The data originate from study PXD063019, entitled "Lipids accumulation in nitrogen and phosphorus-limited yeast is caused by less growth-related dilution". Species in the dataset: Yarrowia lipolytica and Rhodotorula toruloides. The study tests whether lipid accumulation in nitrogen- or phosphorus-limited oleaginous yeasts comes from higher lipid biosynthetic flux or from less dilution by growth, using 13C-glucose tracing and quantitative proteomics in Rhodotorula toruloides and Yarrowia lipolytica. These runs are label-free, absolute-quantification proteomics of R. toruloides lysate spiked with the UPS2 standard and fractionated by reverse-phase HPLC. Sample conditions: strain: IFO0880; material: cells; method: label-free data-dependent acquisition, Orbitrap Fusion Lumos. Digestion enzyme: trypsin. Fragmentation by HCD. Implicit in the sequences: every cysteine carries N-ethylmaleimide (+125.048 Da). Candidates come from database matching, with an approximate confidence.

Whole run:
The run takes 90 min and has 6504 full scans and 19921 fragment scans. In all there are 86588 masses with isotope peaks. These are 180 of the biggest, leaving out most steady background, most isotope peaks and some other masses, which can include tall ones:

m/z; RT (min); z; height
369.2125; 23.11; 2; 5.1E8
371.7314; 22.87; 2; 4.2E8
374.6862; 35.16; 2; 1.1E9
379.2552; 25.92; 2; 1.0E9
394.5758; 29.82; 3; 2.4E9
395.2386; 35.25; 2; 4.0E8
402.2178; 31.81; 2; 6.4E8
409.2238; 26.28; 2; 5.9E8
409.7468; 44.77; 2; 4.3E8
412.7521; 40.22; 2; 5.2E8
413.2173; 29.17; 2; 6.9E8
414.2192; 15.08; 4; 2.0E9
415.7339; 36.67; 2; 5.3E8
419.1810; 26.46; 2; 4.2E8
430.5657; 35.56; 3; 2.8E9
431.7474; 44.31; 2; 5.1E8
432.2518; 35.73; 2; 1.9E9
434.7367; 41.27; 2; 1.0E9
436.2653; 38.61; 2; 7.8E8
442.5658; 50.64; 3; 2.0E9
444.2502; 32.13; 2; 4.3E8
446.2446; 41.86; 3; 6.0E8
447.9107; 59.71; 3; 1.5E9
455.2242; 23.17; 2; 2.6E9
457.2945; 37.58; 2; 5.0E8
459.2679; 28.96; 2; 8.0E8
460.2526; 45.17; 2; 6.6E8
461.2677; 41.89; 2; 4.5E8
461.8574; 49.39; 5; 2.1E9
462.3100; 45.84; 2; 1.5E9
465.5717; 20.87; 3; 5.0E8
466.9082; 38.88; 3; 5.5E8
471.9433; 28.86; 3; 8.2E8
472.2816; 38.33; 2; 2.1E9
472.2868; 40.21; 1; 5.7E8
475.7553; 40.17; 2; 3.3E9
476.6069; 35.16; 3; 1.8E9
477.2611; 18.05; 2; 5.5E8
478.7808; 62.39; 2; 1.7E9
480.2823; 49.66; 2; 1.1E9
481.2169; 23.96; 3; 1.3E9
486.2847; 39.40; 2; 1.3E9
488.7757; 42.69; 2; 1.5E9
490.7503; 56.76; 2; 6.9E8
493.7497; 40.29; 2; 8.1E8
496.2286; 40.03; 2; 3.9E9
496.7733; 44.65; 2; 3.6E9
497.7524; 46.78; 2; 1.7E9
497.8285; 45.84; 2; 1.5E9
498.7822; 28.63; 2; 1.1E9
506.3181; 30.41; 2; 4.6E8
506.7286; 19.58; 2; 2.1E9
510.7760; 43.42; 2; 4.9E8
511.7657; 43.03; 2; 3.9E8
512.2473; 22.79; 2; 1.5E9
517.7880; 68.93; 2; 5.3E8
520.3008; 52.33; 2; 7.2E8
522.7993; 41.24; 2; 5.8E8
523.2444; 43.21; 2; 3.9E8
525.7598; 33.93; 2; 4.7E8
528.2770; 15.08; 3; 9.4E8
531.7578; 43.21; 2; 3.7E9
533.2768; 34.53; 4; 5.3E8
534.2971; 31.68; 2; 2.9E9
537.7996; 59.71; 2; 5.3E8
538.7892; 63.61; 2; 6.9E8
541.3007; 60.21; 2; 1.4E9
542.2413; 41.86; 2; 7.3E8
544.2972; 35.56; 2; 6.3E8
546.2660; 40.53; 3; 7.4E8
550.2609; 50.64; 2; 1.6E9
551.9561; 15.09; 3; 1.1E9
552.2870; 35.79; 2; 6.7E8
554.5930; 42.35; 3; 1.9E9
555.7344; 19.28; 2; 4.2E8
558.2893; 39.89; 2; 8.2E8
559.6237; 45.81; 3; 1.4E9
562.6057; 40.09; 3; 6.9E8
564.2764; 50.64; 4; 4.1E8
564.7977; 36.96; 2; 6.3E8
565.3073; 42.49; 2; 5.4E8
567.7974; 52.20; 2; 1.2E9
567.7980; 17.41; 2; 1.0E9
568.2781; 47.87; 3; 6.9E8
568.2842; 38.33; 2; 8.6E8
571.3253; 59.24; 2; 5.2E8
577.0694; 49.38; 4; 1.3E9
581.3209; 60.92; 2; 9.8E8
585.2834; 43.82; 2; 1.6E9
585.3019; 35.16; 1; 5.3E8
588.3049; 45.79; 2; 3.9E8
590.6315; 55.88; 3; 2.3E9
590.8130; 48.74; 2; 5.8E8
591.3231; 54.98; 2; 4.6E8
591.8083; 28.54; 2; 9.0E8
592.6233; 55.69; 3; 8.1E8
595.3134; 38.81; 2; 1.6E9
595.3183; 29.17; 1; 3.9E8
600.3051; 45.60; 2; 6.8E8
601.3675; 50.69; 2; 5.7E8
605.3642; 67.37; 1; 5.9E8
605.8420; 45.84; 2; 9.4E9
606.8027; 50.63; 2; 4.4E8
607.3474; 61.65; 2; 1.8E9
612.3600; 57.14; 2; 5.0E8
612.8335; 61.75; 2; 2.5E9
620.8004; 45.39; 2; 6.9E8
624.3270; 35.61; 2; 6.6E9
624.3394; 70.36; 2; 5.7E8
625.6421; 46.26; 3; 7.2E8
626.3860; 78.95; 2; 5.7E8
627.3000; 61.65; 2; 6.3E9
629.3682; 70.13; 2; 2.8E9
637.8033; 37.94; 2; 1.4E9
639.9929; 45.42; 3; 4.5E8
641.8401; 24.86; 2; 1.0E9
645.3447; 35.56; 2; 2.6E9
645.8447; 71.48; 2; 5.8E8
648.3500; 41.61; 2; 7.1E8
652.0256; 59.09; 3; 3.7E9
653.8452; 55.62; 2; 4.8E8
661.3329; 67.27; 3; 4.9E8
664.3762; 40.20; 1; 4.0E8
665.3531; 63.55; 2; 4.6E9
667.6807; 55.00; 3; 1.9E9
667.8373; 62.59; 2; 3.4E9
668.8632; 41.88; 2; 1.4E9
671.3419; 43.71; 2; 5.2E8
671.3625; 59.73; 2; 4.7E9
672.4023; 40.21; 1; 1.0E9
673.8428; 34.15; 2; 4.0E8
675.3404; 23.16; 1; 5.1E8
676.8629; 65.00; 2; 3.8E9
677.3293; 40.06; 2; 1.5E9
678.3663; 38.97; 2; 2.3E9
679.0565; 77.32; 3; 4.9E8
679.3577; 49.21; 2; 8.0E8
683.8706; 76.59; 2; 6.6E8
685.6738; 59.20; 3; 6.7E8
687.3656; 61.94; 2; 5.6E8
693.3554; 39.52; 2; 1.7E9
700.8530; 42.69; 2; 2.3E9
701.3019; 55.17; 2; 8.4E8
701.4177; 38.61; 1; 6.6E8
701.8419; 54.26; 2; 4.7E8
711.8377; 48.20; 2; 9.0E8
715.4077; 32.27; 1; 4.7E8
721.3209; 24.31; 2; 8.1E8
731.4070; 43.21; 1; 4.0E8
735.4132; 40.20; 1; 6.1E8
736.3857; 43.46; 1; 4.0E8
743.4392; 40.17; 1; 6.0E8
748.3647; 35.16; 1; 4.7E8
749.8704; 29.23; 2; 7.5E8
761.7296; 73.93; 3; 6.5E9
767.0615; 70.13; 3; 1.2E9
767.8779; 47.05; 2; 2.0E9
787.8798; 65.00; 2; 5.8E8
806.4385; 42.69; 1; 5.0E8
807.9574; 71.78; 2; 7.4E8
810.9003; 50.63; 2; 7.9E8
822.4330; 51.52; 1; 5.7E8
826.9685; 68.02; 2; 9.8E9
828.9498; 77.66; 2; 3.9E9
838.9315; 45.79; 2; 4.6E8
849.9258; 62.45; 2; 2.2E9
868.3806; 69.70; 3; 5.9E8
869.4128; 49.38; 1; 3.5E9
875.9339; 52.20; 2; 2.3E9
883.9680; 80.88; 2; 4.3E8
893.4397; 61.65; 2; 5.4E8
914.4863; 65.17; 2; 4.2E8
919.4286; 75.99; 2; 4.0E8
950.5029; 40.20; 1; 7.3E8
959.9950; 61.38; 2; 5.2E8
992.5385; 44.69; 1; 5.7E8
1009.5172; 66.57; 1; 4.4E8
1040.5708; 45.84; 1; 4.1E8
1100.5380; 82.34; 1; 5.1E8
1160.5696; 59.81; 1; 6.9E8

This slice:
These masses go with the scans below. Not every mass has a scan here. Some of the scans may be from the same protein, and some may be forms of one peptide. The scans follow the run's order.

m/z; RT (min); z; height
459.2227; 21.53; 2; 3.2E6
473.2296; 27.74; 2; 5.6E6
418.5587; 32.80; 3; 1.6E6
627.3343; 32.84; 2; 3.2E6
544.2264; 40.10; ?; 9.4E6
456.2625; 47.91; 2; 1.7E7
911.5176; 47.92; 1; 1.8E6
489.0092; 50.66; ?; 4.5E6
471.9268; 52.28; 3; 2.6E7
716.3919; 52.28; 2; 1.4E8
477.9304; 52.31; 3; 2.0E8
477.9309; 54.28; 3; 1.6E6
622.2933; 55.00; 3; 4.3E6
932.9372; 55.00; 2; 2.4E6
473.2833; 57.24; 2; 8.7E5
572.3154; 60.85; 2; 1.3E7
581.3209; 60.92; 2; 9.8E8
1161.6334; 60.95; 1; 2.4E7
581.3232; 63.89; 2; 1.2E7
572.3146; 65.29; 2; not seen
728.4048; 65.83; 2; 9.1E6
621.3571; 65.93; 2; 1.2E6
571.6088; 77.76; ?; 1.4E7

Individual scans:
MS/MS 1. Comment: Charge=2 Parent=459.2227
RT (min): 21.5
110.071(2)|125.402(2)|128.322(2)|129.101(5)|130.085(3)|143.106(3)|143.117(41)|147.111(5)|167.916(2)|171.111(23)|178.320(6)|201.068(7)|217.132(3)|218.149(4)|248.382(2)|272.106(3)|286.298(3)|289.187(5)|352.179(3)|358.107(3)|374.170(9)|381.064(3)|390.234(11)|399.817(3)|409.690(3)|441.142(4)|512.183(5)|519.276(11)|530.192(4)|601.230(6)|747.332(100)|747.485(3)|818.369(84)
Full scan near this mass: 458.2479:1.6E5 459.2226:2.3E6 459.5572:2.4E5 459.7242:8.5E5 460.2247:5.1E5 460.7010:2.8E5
Ion assignments:
| m/z | ion |
|---|---|
| 147.11 | y1 |
| 218.15 | y2 |
| 289.19 | y3 |
| 390.23 | y4 |
| 519.28 | y5 |
| 747.33 | y6 |
| 374.17 | y6 2+ |
| 818.37 | y7 |
| 409.69 | y7 2+ |
| 171.11 | b2 |
| 129.10 | y1-H2O |
| 130.09 | y1-NH3 |
| 143.12 | a2 |
| 358.11 | internal-CE |
| 530.19 | internal-ACET |
Proposed sequence: VACETAAK
Estimated confidence: very high
Protein: S-adenosylmethionine synthase (AAT19DRAFT_13771, A0A2T0A9U3)

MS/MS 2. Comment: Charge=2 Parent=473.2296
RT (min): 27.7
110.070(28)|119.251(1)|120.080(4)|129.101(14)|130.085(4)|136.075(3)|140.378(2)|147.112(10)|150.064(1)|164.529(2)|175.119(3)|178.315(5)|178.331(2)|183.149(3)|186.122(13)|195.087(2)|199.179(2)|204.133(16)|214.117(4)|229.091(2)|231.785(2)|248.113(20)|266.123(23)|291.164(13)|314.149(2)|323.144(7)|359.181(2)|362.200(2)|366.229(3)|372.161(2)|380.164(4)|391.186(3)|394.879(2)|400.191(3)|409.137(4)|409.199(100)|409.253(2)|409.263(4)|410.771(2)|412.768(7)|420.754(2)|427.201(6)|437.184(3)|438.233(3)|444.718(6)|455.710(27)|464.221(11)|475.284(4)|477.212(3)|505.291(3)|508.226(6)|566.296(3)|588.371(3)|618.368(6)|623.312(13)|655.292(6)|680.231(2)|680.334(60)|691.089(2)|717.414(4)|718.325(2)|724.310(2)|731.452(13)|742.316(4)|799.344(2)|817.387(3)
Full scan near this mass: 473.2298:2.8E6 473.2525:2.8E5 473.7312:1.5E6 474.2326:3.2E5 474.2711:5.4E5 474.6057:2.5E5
Ion assignments:
| m/z | ion |
|---|---|
| 147.11 | y1 |
| 204.13 | y2 |
| 291.16 | y3 |
| 438.23 | y4 |
| 566.30 | y6 |
| 623.31 | y7 |
| 680.33 | y8 |
| 817.39 | y9 |
| 409.20 | y9 2+ |
| 444.72 | y10 2+ |
| 266.12 | b3 |
| 323.14 | b4 |
| 380.16 | b5 |
| 437.18 | b6 |
| 508.23 | b7 |
| 655.29 | b8 |
| 742.32 | b9 |
| 799.34 | b10 |
| 129.10 | y1-H2O |
| 130.09 | y1-NH3 |
| 186.12 | y2-H2O |
| 400.19 | y9-H2O 2+ |
| 248.11 | b3-H2O |
| 724.31 | b9-H2O |
| 464.22 | precursor-H2O 2+ |
| 195.09 | internal-HG |
| 110.07 | immonium H |
| 120.08 | immonium F |
Proposed sequence: GAHGGGAFSGK
Estimated confidence: very high
Protein: S-adenosylmethionine synthase (AAT19DRAFT_13771, A0A2T0A9U3)

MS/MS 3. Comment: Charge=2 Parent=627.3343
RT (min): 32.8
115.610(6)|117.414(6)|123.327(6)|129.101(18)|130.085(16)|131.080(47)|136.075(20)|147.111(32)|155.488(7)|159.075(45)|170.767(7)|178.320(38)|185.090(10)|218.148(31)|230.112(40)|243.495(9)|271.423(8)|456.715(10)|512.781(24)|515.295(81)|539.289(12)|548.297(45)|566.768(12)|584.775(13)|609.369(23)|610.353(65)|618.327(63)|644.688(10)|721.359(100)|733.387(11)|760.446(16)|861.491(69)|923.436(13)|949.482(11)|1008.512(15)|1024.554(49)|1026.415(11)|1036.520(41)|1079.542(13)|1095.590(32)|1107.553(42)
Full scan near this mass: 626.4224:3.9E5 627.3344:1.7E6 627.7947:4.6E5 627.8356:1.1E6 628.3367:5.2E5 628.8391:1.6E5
Ion assignments:
| m/z | ion |
|---|---|
| 147.11 | y1 |
| 218.15 | y2 |
| 760.45 | y6 |
| 861.49 | y7 |
| 1024.55 | y8 |
| 512.78 | y8 2+ |
| 1095.59 | y9 |
| 548.30 | y9 2+ |
| 159.08 | b2 |
| 230.11 | b3 |
| 923.44 | b8 |
| 1036.52 | b9 |
| 1107.55 | b10 |
| 129.10 | y1-H2O |
| 130.09 | y1-NH3 |
| 539.29 | y9-H2O 2+ |
| 131.08 | a2 |
| 618.33 | precursor-H2O 2+ |
| 136.08 | immonium Y |
Proposed sequence: SAAYTSRWIAK
Estimated confidence: very high
Protein: a variant or close relative of S-adenosylmethionine synthase (AAT19DRAFT_13771, A0A2T0A9U3)

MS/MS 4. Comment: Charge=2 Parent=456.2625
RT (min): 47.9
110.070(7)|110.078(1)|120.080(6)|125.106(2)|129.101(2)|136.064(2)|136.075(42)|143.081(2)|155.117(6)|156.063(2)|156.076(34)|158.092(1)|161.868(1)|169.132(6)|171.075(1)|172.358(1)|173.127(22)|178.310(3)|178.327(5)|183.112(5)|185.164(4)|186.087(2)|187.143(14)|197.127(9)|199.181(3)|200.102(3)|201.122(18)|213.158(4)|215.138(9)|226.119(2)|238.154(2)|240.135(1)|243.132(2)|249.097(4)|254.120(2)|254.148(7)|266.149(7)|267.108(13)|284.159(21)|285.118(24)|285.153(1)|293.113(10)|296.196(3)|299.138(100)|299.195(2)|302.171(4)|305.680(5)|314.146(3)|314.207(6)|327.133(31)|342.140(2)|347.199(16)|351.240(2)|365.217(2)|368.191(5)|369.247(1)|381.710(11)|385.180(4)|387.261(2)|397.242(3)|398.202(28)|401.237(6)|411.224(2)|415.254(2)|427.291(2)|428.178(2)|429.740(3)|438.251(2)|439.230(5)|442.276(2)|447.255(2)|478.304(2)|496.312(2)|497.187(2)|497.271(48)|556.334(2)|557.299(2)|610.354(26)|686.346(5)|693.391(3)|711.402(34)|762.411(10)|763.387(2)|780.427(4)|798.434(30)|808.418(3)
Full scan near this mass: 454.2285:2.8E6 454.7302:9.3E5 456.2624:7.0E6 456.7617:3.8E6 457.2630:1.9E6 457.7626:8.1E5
Ion assignments:
| m/z | ion |
|---|---|
| 156.08 | y1 |
| 285.12 | y2 |
| 398.20 | y3 |
| 497.27 | y4 |
| 610.35 | y5 |
| 305.68 | y5 2+ |
| 711.40 | y6 |
| 798.43 | y7 |
| 201.12 | b2 |
| 302.17 | b3 |
| 415.25 | b4 |
| 267.11 | y2-H2O |
| 240.14 | y4-H2O 2+ |
| 693.39 | y6-H2O |
| 347.20 | y6-H2O 2+ |
| 780.43 | y7-H2O |
| 183.11 | b2-H2O |
| 284.16 | b3-H2O |
| 397.24 | b4-H2O |
| 496.31 | b5-H2O |
| 173.13 | a2 |
| 387.26 | a4 |
| 447.26 | precursor-H2O 2+ |
| 185.16 | internal-LV-CO |
| 187.14 | internal-TL-CO |
| 197.13 | internal-TL-H2O |
| 213.16 | internal-LV |
| 215.14 | internal-TL |
| 243.13 | internal-IE |
| 296.20 | internal-TLV-H2O |
| 314.21 | internal-TLV |
| 401.24 | internal-STLV |
| 427.29 | internal-TLVI |
| 110.07 | immonium H |
Proposed sequence: LSTLVIEH
Estimated confidence: very high
Protein: Uridine kinase (FGENESH: predicted gene_1.234, A0A0K3C6A2)

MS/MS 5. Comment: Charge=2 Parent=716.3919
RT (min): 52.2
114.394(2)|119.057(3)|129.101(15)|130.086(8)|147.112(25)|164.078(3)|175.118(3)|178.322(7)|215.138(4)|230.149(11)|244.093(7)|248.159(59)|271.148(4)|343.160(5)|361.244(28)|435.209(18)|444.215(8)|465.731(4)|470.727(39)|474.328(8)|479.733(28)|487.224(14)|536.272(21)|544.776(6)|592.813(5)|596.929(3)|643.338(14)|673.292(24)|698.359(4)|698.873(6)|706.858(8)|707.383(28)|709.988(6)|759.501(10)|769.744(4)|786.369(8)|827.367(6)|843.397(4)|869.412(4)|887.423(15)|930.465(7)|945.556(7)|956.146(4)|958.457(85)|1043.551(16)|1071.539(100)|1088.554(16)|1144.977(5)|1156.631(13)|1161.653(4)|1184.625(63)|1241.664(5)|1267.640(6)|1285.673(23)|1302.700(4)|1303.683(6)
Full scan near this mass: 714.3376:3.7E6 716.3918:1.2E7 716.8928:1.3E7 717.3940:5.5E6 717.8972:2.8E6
Ion assignments:
| m/z | ion |
|---|---|
| 147.11 | y1 |
| 248.16 | y2 |
| 361.24 | y3 |
| 474.33 | y4 |
| 759.50 | y7 |
| 945.56 | y9 |
| 271.15 | b3 |
| 487.22 | b5 |
| 673.29 | b7 |
| 786.37 | b8 |
| 887.42 | b9 |
| 444.22 | b9 2+ |
| 958.46 | b10 |
| 479.73 | b10 2+ |
| 1071.54 | b11 |
| 536.27 | b11 2+ |
| 1184.63 | b12 |
| 592.81 | b12 2+ |
| 1285.67 | b13 |
| 643.34 | b13 2+ |
| 129.10 | y1-H2O |
| 130.09 | y1-NH3 |
| 230.15 | y2-H2O |
| 1043.55 | y10-NH3 |
| 869.41 | b9-H2O |
| 435.21 | b9-H2O 2+ |
| 470.73 | b10-H2O 2+ |
| 930.47 | a10 |
| 1156.63 | a12 |
| 707.38 | precursor-H2O 2+ |
| 215.14 | internal-LT |
Proposed sequence: GGRTDADLTAIITK
Estimated confidence: very high
Protein: S-adenosylmethionine synthase (AAT19DRAFT_13771, A0A2T0A9U3)

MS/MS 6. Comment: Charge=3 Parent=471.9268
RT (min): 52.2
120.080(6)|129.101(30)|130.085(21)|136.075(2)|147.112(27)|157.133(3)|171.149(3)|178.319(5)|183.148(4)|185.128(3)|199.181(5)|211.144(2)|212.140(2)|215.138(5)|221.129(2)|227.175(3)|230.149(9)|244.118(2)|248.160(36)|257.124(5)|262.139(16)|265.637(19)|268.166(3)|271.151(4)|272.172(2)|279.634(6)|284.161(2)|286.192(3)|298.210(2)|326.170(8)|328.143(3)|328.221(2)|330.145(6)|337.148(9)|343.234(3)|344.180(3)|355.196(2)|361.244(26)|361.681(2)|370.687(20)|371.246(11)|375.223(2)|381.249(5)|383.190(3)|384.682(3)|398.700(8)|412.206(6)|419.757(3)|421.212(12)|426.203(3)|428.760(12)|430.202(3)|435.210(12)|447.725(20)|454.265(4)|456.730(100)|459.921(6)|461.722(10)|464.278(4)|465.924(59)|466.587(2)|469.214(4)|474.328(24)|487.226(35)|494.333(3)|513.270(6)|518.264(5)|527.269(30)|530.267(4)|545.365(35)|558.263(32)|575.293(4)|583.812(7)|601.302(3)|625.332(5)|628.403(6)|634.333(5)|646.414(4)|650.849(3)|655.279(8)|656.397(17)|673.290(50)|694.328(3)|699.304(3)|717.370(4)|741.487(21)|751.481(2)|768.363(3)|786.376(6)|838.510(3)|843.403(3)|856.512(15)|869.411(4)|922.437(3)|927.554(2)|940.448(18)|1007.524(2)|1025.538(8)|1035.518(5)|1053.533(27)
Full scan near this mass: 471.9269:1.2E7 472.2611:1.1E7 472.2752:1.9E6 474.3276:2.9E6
Compared with scan 5, this peptide measures about 18.01 Da lighter. Recurring here: scan 5's b3, b5, b7, b8, y1, y2, y3 and y4. Moved by the same mass, divided by the ion's charge: that scan's b9 to 869.41, b9 2+ to 435.21, b10 to 940.45, b11 to 1053.53, b11 2+ to 527.27.
Ion assignments:
| m/z | ion |
|---|---|
| 147.11 | y1 |
| 248.16 | y2 |
| 361.24 | y3 |
| 474.33 | y4 |
| 545.37 | y5 |
| 628.40 | y6 |
| 741.49 | y7 |
| 371.25 | y7 2+ |
| 856.51 | y8 |
| 428.76 | y8 2+ |
| 927.55 | y9 |
| 464.28 | y9 2+ |
| 271.15 | b3 |
| 487.23 | b5 |
| 244.12 | b5 2+ |
| 558.26 | b6 |
| 279.63 | b6 2+ |
| 673.29 | b7 |
| 337.15 | b7 2+ |
| 786.38 | b8 |
| 869.41 | b9 |
| 435.21 | b9 2+ |
| 940.45 | b10 |
| 1053.53 | b11 |
| 527.27 | b11 2+ |
| 583.81 | b12 2+ |
| 634.33 | b13 2+ |
| 129.10 | y1-H2O |
| 130.09 | y1-NH3 |
| 230.15 | y2-H2O |
| 343.23 | y3-H2O |
| 838.51 | y8-H2O |
| 419.76 | y8-H2O 2+ |
| 469.21 | b5-H2O |
| 655.28 | b7-H2O |
| 328.14 | b7-H2O 2+ |
| 768.36 | b8-H2O |
| 384.68 | b8-H2O 2+ |
| 426.20 | b9-H2O 2+ |
| 922.44 | b10-H2O |
| 461.72 | b10-H2O 2+ |
| 1035.52 | b11-H2O |
| 518.26 | b11-H2O 2+ |
| 575.29 | b12-NH3 2+ |
| 625.33 | b13-H2O 2+ |
| 530.27 | a6 |
| 1025.54 | a11 |
| 465.92 | precursor-H2O 3+ |
| 157.13 | internal-AI-CO |
| 185.13 | internal-AI |
| 199.18 | internal-II-CO |
| 215.14 | internal-IT |
| 227.18 | internal-II |
| 268.17 | internal-LT(-18.01)A |
| 298.21 | internal-AII |
| 328.22 | internal-IIT |
| 381.25 | internal-LT(-18.01)AI |
| 383.19 | internal-ADLT(-18.01) |
| 430.20 | internal-GRTD |
Proposed sequence: GGRTDADLT(-18.01)AIITK
Estimated confidence: high
Protein: S-adenosylmethionine synthase (AAT19DRAFT_13771, A0A2T0A9U3)

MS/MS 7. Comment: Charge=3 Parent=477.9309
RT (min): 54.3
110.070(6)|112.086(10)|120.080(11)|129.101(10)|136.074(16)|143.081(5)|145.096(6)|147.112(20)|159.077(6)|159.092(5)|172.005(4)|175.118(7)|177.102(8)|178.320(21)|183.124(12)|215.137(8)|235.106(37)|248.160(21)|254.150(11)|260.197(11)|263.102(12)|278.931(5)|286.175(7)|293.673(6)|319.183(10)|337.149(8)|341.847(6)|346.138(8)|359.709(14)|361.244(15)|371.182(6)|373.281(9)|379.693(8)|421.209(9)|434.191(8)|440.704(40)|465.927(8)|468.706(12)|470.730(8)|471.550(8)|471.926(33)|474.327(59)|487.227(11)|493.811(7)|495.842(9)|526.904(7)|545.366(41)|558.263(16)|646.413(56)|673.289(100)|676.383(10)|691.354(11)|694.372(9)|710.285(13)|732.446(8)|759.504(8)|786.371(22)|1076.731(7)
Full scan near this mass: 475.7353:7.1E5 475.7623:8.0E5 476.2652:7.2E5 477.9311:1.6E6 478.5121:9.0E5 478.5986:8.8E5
Same neutral mass as scan 5, in a different charge state, but 2 min later. Recurring here: scan 5's b5, b7, b8, y1, y2, y3, y4 and y7.
Ion assignments:
| m/z | ion |
|---|---|
| 147.11 | y1 |
| 248.16 | y2 |
| 361.24 | y3 |
| 474.33 | y4 |
| 545.37 | y5 |
| 646.41 | y6 |
| 759.50 | y7 |
| 487.23 | b5 |
| 558.26 | b6 |
| 673.29 | b7 |
| 337.15 | b7 2+ |
| 786.37 | b8 |
| 129.10 | y1-H2O |
| 470.73 | b10-H2O 2+ |
| 471.93 | precursor-H2O 3+ |
| 215.14 | internal-LT |
| 286.18 | internal-LTA |
| 112.09 | immonium R-NH3 |
Proposed sequence: GGRTDADLTAIITK
Estimated confidence: very high
Protein: S-adenosylmethionine synthase (AAT19DRAFT_13771, A0A2T0A9U3)

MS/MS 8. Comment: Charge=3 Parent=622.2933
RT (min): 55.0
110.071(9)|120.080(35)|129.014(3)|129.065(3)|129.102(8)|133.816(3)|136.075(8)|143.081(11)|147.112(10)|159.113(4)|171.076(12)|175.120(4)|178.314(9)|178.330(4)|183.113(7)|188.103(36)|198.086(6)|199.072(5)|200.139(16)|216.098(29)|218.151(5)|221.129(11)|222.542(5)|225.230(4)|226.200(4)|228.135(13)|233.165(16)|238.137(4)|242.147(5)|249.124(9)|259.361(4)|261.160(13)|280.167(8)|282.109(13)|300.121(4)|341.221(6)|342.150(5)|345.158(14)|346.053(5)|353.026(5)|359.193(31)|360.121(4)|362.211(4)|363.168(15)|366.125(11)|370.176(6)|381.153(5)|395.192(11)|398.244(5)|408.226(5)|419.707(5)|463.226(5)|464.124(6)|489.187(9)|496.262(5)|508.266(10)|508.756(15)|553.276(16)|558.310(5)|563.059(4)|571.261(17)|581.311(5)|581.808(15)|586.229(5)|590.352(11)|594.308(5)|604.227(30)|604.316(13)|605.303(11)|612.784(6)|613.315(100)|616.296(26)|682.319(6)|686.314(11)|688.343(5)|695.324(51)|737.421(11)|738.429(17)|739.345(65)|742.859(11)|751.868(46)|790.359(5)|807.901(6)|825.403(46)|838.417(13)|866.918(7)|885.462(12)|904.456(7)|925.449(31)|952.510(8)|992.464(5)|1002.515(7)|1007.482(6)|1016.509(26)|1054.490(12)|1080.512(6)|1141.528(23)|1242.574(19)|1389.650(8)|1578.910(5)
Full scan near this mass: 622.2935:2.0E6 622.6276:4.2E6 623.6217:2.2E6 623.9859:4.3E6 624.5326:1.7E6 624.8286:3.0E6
Ion assignments:
| m/z | ion |
|---|---|
| 147.11 | y1 |
| 359.19 | y3 |
| 496.26 | y4 |
| 553.28 | y5 |
| 682.32 | y6 |
| 739.35 | y7 |
| 370.18 | y7 2+ |
| 838.42 | y8 |
| 419.71 | y8 2+ |
| 925.45 | y9 |
| 463.23 | y9 2+ |
| 1054.49 | y10 |
| 1141.53 | y11 |
| 571.26 | y11 2+ |
| 1242.57 | y12 |
| 1389.65 | y13 |
| 695.32 | y13 2+ |
| 751.87 | y14 2+ |
| 825.40 | y15 2+ |
| 216.10 | b2 |
| 363.17 | b3 |
| 129.10 | y1-H2O |
| 612.78 | y12-H2O 2+ |
| 686.31 | y13-H2O 2+ |
| 742.86 | y14-H2O 2+ |
| 866.92 | y16-H2O 2+ |
| 198.09 | b2-H2O |
| 199.07 | b2-NH3 |
| 345.16 | b3-H2O |
| 605.30 | b5-H2O |
| 188.10 | a2 |
| 616.30 | precursor-H2O 3+ |
| 221.13 | internal-TF-CO |
| 249.12 | internal-TF |
| 362.21 | internal-TFL |
| 381.15 | internal-GEGH |
| 110.07 | immonium H |
| 120.08 | immonium F |
Proposed sequence: NTFLFTSESVGEGHPDK
Estimated confidence: very high
Protein: a variant or close relative of S-adenosylmethionine synthase (AAT19DRAFT_13771, A0A2T0A9U3)

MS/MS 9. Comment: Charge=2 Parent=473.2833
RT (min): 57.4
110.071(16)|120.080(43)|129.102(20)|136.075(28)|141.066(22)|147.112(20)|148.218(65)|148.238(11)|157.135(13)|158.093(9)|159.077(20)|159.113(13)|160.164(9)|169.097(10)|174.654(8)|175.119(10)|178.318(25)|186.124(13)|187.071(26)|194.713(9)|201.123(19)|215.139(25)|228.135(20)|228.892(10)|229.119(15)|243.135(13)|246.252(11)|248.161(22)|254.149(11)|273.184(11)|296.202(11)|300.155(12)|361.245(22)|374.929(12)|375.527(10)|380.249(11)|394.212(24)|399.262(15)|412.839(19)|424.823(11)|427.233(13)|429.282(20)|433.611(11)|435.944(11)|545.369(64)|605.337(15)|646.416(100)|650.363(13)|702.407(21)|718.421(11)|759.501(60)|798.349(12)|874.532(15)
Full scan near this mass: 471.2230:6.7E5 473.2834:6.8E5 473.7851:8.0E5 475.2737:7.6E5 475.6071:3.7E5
Against scan 5, this peptide measures about 486.22 Da lighter. The peaks in common include that scan's y1, y2, y3 and y7. Shifted by that mass: that scan's b7 to 187.07 (b2 here), b8 to 300.16 (b3 here).
Ion assignments:
| m/z | ion |
|---|---|
| 147.11 | y1 |
| 248.16 | y2 |
| 361.25 | y3 |
| 545.37 | y5 |
| 273.18 | y5 2+ |
| 646.42 | y6 |
| 759.50 | y7 |
| 380.25 | y7 2+ |
| 874.53 | y8 |
| 187.07 | b2 |
| 300.16 | b3 |
| 129.10 | y1-H2O |
| 159.08 | a2 |
| 399.26 | internal-LTAI |
Proposed sequence: ADLTAIITK
Estimated confidence: very high
Protein: S-adenosylmethionine synthase (AAT19DRAFT_13771, A0A2T0A9U3)

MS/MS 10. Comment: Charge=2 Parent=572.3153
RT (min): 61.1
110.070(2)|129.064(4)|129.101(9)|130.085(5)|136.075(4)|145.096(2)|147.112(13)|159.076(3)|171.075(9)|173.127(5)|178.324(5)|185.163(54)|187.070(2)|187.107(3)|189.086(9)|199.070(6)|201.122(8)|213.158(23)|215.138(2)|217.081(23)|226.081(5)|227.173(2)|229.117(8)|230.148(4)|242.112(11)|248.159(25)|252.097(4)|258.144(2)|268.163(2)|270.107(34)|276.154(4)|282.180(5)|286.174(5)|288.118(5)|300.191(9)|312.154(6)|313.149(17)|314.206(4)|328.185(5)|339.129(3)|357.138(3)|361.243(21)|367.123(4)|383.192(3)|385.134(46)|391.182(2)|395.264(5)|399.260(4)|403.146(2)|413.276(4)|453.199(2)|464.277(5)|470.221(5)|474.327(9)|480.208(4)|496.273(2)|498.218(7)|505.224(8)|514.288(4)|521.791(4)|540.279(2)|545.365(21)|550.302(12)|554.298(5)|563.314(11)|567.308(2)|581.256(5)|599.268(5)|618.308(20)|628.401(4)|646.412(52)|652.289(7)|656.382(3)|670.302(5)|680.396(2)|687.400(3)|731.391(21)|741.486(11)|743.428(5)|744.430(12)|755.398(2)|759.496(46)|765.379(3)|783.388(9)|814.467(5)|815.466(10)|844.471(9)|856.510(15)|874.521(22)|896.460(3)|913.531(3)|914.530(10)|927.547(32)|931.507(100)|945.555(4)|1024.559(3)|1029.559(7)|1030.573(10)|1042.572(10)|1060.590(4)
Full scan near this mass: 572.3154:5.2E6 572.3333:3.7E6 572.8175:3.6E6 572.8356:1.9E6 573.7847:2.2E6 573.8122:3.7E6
Compared with scan 6, the neutral mass is about 270.14 Da lighter. The peaks in common include that scan's y1, y2, y3, y4, y5, y8, y9 and y9 2+. Shifted by that mass: scan 6's b5 to 217.08 (b2 here), b6 to 288.12 (b3 here), b9 to 599.27 (b6 here), b10 to 670.30 (b7 here), b11 to 783.39 (b8 here).
Ion assignments:
| m/z | ion |
|---|---|
| 147.11 | y1 |
| 248.16 | y2 |
| 361.24 | y3 |
| 474.33 | y4 |
| 545.37 | y5 |
| 646.41 | y6 |
| 759.50 | y7 |
| 856.51 | y8 |
| 927.55 | y9 |
| 464.28 | y9 2+ |
| 1042.57 | y10 |
| 521.79 | y10 2+ |
| 217.08 | b2 |
| 288.12 | b3 |
| 385.13 | b4 |
| 498.22 | b5 |
| 599.27 | b6 |
| 670.30 | b7 |
| 783.39 | b8 |
| 129.10 | y1-H2O |
| 130.09 | y1-NH3 |
| 230.15 | y2-H2O |
| 628.40 | y6-H2O |
| 741.49 | y7-H2O |
| 1024.56 | y10-H2O |
| 199.07 | b2-H2O |
| 270.11 | b3-H2O |
| 367.12 | b4-H2O |
| 480.21 | b5-H2O |
| 581.26 | b6-H2O |
| 652.29 | b7-H2O |
| 765.38 | b8-H2O |
| 189.09 | a2 |
| 357.14 | a4 |
| 470.22 | a5 |
| 563.31 | precursor-H2O 2+ |
| 159.08 | internal-DA-CO |
| 187.07 | internal-DA |
| 215.14 | internal-LT |
| 227.17 | internal-II |
| 268.16 | internal-LTA-H2O |
| 286.17 | internal-LTA |
| 312.15 | internal-D(-18.01)LT |
| 383.19 | internal-AD(-18.01)LT |
| 399.26 | internal-LTAI |
Proposed sequence: TDAD(-18.01)LTAIITK
Estimated confidence: high
Protein: S-adenosylmethionine synthase (AAT19DRAFT_13771, A0A2T0A9U3)

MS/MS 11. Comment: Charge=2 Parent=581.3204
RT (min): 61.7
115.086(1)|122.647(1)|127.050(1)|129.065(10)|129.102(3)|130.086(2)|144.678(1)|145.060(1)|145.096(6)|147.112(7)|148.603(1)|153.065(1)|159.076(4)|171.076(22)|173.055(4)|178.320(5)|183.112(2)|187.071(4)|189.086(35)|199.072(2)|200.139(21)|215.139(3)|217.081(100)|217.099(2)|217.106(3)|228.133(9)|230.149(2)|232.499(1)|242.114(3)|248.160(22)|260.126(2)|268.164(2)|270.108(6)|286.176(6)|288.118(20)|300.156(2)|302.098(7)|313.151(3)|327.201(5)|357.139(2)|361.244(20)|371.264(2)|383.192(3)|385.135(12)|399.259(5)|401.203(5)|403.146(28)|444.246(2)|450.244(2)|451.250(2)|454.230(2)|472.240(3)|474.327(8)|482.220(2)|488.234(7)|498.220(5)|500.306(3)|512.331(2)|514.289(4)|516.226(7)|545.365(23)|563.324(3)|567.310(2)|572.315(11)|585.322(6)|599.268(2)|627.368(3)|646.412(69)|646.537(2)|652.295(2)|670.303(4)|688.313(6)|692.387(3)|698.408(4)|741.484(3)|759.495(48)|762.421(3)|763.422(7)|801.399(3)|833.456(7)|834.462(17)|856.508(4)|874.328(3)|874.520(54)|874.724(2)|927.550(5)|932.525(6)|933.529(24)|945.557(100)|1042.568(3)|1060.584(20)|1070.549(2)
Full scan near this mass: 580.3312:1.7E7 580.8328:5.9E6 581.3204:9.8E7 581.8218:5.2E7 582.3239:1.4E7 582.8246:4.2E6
Against scan 10, the neutral mass is about 18.01 Da heavier. Shared peaks include scan 10's b3, y1, y2, y3, y4, y5, y6 and y7. Shifted by that mass: that scan's b4 to 403.15, b5 to 516.23, b7 to 688.31, b8 to 801.40, y8 to 874.52.
Ion assignments:
| m/z | ion |
|---|---|
| 147.11 | y1 |
| 248.16 | y2 |
| 361.24 | y3 |
| 474.33 | y4 |
| 545.37 | y5 |
| 646.41 | y6 |
| 759.50 | y7 |
| 874.52 | y8 |
| 945.56 | y9 |
| 1060.58 | y10 |
| 217.08 | b2 |
| 288.12 | b3 |
| 403.15 | b4 |
| 516.23 | b5 |
| 688.31 | b7 |
| 801.40 | b8 |
| 129.10 | y1-H2O |
| 130.09 | y1-NH3 |
| 230.15 | y2-H2O |
| 741.48 | y7-H2O |
| 856.51 | y8-H2O |
| 927.55 | y9-H2O |
| 1042.57 | y10-H2O |
| 199.07 | b2-H2O |
| 270.11 | b3-H2O |
| 385.14 | b4-H2O |
| 498.22 | b5-H2O |
| 599.27 | b6-H2O |
| 670.30 | b7-H2O |
| 189.09 | a2 |
| 260.13 | a3 |
| 488.23 | a5 |
| 572.32 | precursor-H2O 2+ |
| 159.08 | internal-DA-CO |
| 187.07 | internal-DA |
| 215.14 | internal-LT |
| 268.16 | internal-LTA-H2O |
| 286.18 | internal-LTA |
| 300.16 | internal-ADL |
| 302.10 | internal-DAD |
| 399.26 | internal-LTAI |
| 401.20 | internal-ADLT |
Proposed sequence: TDADLTAIITK
Estimated confidence: very high
Protein: S-adenosylmethionine synthase (AAT19DRAFT_13771, A0A2T0A9U3)
Likely co-fragmented peptide: NIVAAQLGAFR (2+, m/z 580.33): b2 228.13, b3 327.20, y4 450.24, y7 762.42, y8 833.46, y9 932.53

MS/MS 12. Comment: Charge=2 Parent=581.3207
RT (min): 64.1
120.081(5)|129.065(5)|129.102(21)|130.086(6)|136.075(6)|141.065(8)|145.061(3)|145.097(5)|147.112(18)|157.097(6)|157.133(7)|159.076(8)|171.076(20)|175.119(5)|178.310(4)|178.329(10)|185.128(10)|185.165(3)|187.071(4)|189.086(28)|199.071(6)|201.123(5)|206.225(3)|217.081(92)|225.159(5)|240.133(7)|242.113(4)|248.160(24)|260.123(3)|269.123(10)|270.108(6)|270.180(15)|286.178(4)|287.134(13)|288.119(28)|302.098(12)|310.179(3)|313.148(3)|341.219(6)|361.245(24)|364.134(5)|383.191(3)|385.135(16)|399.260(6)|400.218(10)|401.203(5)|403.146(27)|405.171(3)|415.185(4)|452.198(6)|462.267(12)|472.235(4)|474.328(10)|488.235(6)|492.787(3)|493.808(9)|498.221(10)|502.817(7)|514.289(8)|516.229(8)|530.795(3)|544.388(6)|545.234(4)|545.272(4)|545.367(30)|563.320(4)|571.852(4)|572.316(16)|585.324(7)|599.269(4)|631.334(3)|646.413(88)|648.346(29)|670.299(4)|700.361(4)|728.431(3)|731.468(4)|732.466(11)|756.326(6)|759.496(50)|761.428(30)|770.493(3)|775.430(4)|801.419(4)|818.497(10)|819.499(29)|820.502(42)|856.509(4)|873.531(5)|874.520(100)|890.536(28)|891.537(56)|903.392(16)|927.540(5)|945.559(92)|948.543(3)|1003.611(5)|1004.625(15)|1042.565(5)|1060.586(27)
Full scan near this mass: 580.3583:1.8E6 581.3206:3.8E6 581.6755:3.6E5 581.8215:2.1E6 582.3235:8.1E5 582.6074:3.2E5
Same precursor as scan 11, but 2 min later. Shared peaks include that scan's y3, y4, y5, y6, y7, y8, y9 and y10.
Ion assignments:
| m/z | ion |
|---|---|
| 147.11 | y1 |
| 248.16 | y2 |
| 361.25 | y3 |
| 474.33 | y4 |
| 545.37 | y5 |
| 646.41 | y6 |
| 759.50 | y7 |
| 874.52 | y8 |
| 945.56 | y9 |
| 1060.59 | y10 |
| 530.80 | y10 2+ |
| 217.08 | b2 |
| 288.12 | b3 |
| 403.15 | b4 |
| 516.23 | b5 |
| 129.10 | y1-H2O |
| 130.09 | y1-NH3 |
| 856.51 | y8-H2O |
| 199.07 | b2-H2O |
| 270.11 | b3-H2O |
| 385.14 | b4-H2O |
| 498.22 | b5-H2O |
| 599.27 | b6-H2O |
| 670.30 | b7-H2O |
| 189.09 | a2 |
| 260.12 | a3 |
| 488.24 | a5 |
| 572.32 | precursor-H2O 2+ |
| 157.13 | internal-AI-CO |
| 159.08 | internal-DA-CO |
| 185.13 | internal-AI |
| 187.07 | internal-DA |
| 286.18 | internal-LTA |
| 302.10 | internal-DAD |
| 399.26 | internal-LTAI |
| 401.20 | internal-ADLT |
| 415.19 | internal-DADL |
Proposed sequence: TDADLTAIITK
Estimated confidence: very high
Protein: S-adenosylmethionine synthase (AAT19DRAFT_13771, A0A2T0A9U3)

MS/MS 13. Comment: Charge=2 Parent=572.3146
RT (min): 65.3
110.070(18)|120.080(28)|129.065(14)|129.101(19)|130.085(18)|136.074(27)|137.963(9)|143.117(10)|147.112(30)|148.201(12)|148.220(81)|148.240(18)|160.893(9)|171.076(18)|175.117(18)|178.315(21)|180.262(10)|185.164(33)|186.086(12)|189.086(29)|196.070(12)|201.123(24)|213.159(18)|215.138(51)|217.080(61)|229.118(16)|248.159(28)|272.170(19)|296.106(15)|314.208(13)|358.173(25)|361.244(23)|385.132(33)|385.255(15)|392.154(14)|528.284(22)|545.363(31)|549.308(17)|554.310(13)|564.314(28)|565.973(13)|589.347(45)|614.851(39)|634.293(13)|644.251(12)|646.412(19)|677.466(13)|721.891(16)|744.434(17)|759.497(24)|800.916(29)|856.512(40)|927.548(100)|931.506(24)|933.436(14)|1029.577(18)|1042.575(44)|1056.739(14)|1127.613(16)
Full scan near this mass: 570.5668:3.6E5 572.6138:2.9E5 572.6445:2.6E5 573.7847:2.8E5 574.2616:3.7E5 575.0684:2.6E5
Same precursor as scan 10, but 4 min later. Shared peaks include scan 10's y2, y3, y5, y6, y7, y8, y9 and y10.
Ion assignments:
| m/z | ion |
|---|---|
| 147.11 | y1 |
| 248.16 | y2 |
| 361.24 | y3 |
| 545.36 | y5 |
| 646.41 | y6 |
| 759.50 | y7 |
| 856.51 | y8 |
| 927.55 | y9 |
| 1042.58 | y10 |
| 217.08 | b2 |
| 385.13 | b4 |
| 129.10 | y1-H2O |
| 130.09 | y1-NH3 |
| 189.09 | a2 |
Proposed sequence: TDAD(-18.01)LTAIITK
Estimated confidence: high
Protein: S-adenosylmethionine synthase (AAT19DRAFT_13771, A0A2T0A9U3)

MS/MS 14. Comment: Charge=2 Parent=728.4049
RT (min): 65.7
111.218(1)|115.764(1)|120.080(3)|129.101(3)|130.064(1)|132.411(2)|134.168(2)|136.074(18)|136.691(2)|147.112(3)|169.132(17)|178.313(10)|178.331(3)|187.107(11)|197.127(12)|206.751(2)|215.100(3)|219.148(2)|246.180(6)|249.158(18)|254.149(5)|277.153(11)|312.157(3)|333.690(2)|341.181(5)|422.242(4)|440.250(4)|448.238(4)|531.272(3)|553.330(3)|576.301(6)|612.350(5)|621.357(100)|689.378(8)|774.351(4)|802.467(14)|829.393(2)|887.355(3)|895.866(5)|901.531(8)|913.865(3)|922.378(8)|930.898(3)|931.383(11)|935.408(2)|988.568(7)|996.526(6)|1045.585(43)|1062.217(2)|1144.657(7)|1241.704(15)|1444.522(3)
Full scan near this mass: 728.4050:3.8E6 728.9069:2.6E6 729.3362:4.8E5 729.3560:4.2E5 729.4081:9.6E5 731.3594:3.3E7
Ion assignments:
| m/z | ion |
|---|---|
| 147.11 | y1 |
| 246.18 | y2 |
| 448.24 | y4 |
| 576.30 | y5 |
| 689.38 | y6 |
| 802.47 | y7 |
| 901.53 | y8 |
| 988.57 | y9 |
| 1045.59 | y10 |
| 1144.66 | y11 |
| 1241.70 | y12 |
| 621.36 | y12 2+ |
| 215.10 | b2 |
| 312.16 | b3 |
| 129.10 | y1-H2O |
| 612.35 | y12-H2O 2+ |
| 187.11 | a2 |
| 169.13 | internal-VP-CO |
| 197.13 | internal-VP |
| 254.15 | internal-PVG |
| 341.18 | internal-PVGS |
| 440.25 | internal-PVGSV |
| 553.33 | internal-PVGSVL |
Proposed sequence: DVPVGSVLIQSDVK
Estimated confidence: very high
Protein: Uridine kinase (FGENESH: predicted gene_1.234, A0A0K3C6A2)

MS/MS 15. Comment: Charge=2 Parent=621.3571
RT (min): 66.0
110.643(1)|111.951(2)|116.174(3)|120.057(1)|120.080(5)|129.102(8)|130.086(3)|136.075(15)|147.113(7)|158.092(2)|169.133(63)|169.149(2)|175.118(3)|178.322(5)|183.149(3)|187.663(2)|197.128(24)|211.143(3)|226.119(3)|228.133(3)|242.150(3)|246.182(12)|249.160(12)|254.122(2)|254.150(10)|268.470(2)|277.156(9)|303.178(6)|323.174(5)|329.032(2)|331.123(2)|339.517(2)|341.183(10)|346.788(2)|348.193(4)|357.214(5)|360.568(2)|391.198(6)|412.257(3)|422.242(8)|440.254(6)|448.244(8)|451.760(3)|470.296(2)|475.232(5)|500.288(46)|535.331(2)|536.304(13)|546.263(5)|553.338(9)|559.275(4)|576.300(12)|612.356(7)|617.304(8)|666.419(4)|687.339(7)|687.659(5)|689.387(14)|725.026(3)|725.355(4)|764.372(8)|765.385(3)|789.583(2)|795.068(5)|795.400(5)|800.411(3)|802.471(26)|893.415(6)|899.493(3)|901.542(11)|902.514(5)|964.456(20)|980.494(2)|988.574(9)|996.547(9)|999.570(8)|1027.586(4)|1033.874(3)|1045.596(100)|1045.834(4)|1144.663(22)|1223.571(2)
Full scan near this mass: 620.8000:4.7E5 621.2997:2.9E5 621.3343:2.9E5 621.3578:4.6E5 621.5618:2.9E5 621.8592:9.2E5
Against scan 14, this peptide measures about 214.10 Da lighter. Recurring here: that scan's y4, y5, y6, y7, y8, y9, y10 and y11.
Ion assignments:
| m/z | ion |
|---|---|
| 147.11 | y1 |
| 246.18 | y2 |
| 448.24 | y4 |
| 576.30 | y5 |
| 689.39 | y6 |
| 802.47 | y7 |
| 901.54 | y8 |
| 988.57 | y9 |
| 1045.60 | y10 |
| 1144.66 | y11 |
| 197.13 | b2 |
| 254.15 | b3 |
| 341.18 | b4 |
| 440.25 | b5 |
| 553.34 | b6 |
| 666.42 | b7 |
| 996.55 | b10 |
| 129.10 | y1-H2O |
| 130.09 | y1-NH3 |
| 559.28 | y5-NH3 |
| 1027.59 | y10-H2O |
| 323.17 | b4-H2O |
| 422.24 | b5-H2O |
| 535.33 | b6-H2O |
| 169.13 | a2 |
| 412.26 | a5 |
| 612.36 | precursor-H2O 2+ |
| 242.15 | internal-IQ |
| 357.21 | internal-GSVL |
Proposed sequence: PVGSVLIQSDVK
Estimated confidence: very high
Protein: Uridine kinase (FGENESH: predicted gene_1.234, A0A0K3C6A2)

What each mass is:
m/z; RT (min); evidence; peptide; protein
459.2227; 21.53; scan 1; VACETAAK; S-adenosylmethionine synthase (A0A2T0A9U3)
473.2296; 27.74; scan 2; GAHGGGAFSGK; S-adenosylmethionine synthase (A0A2T0A9U3)
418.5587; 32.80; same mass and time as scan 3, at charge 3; SAAYTSRWIAK; a variant or close relative of S-adenosylmethionine synthase (A0A2T0A9U3)
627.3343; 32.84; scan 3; SAAYTSRWIAK; a variant or close relative of S-adenosylmethionine synthase (A0A2T0A9U3)
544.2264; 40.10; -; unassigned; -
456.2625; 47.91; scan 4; LSTLVIEH; Uridine kinase (A0A0K3C6A2)
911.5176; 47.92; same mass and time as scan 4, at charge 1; LSTLVIEH; Uridine kinase (A0A0K3C6A2)
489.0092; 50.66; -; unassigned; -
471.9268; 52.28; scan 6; GGRTDADLT(-18.01)AIITK; S-adenosylmethionine synthase (A0A2T0A9U3)
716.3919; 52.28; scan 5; GGRTDADLTAIITK; S-adenosylmethionine synthase (A0A2T0A9U3)
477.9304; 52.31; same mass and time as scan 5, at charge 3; GGRTDADLTAIITK; S-adenosylmethionine synthase (A0A2T0A9U3)
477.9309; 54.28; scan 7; GGRTDADLTAIITK; S-adenosylmethionine synthase (A0A2T0A9U3)
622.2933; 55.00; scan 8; NTFLFTSESVGEGHPDK; a variant or close relative of S-adenosylmethionine synthase (A0A2T0A9U3)
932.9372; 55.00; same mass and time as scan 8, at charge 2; NTFLFTSESVGEGHPDK; a variant or close relative of S-adenosylmethionine synthase (A0A2T0A9U3)
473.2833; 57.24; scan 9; ADLTAIITK; S-adenosylmethionine synthase (A0A2T0A9U3)
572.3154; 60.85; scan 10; TDAD(-18.01)LTAIITK; S-adenosylmethionine synthase (A0A2T0A9U3)
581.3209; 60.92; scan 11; TDADLTAIITK; S-adenosylmethionine synthase (A0A2T0A9U3)
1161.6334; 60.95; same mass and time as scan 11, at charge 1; TDADLTAIITK; S-adenosylmethionine synthase (A0A2T0A9U3)
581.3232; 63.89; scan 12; TDADLTAIITK; S-adenosylmethionine synthase (A0A2T0A9U3)
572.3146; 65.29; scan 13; TDAD(-18.01)LTAIITK; S-adenosylmethionine synthase (A0A2T0A9U3)
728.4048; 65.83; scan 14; DVPVGSVLIQSDVK; Uridine kinase (A0A0K3C6A2)
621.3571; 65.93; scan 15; PVGSVLIQSDVK; Uridine kinase (A0A0K3C6A2)
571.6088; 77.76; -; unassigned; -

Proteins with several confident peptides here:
- Scans 1, 2, 3, 5, 6, 7, 8, 9, 10, 11, 12 and 13: 7 peptides of S-adenosylmethionine synthase (AAT19DRAFT_13771, A0A2T0A9U3) or of its close relatives.
- Scans 4, 14 and 15: 3 peptides of Uridine kinase (FGENESH: predicted gene_1.234, A0A0K3C6A2). These scans cover residues 349-356 and 410-423 of its 551 residues.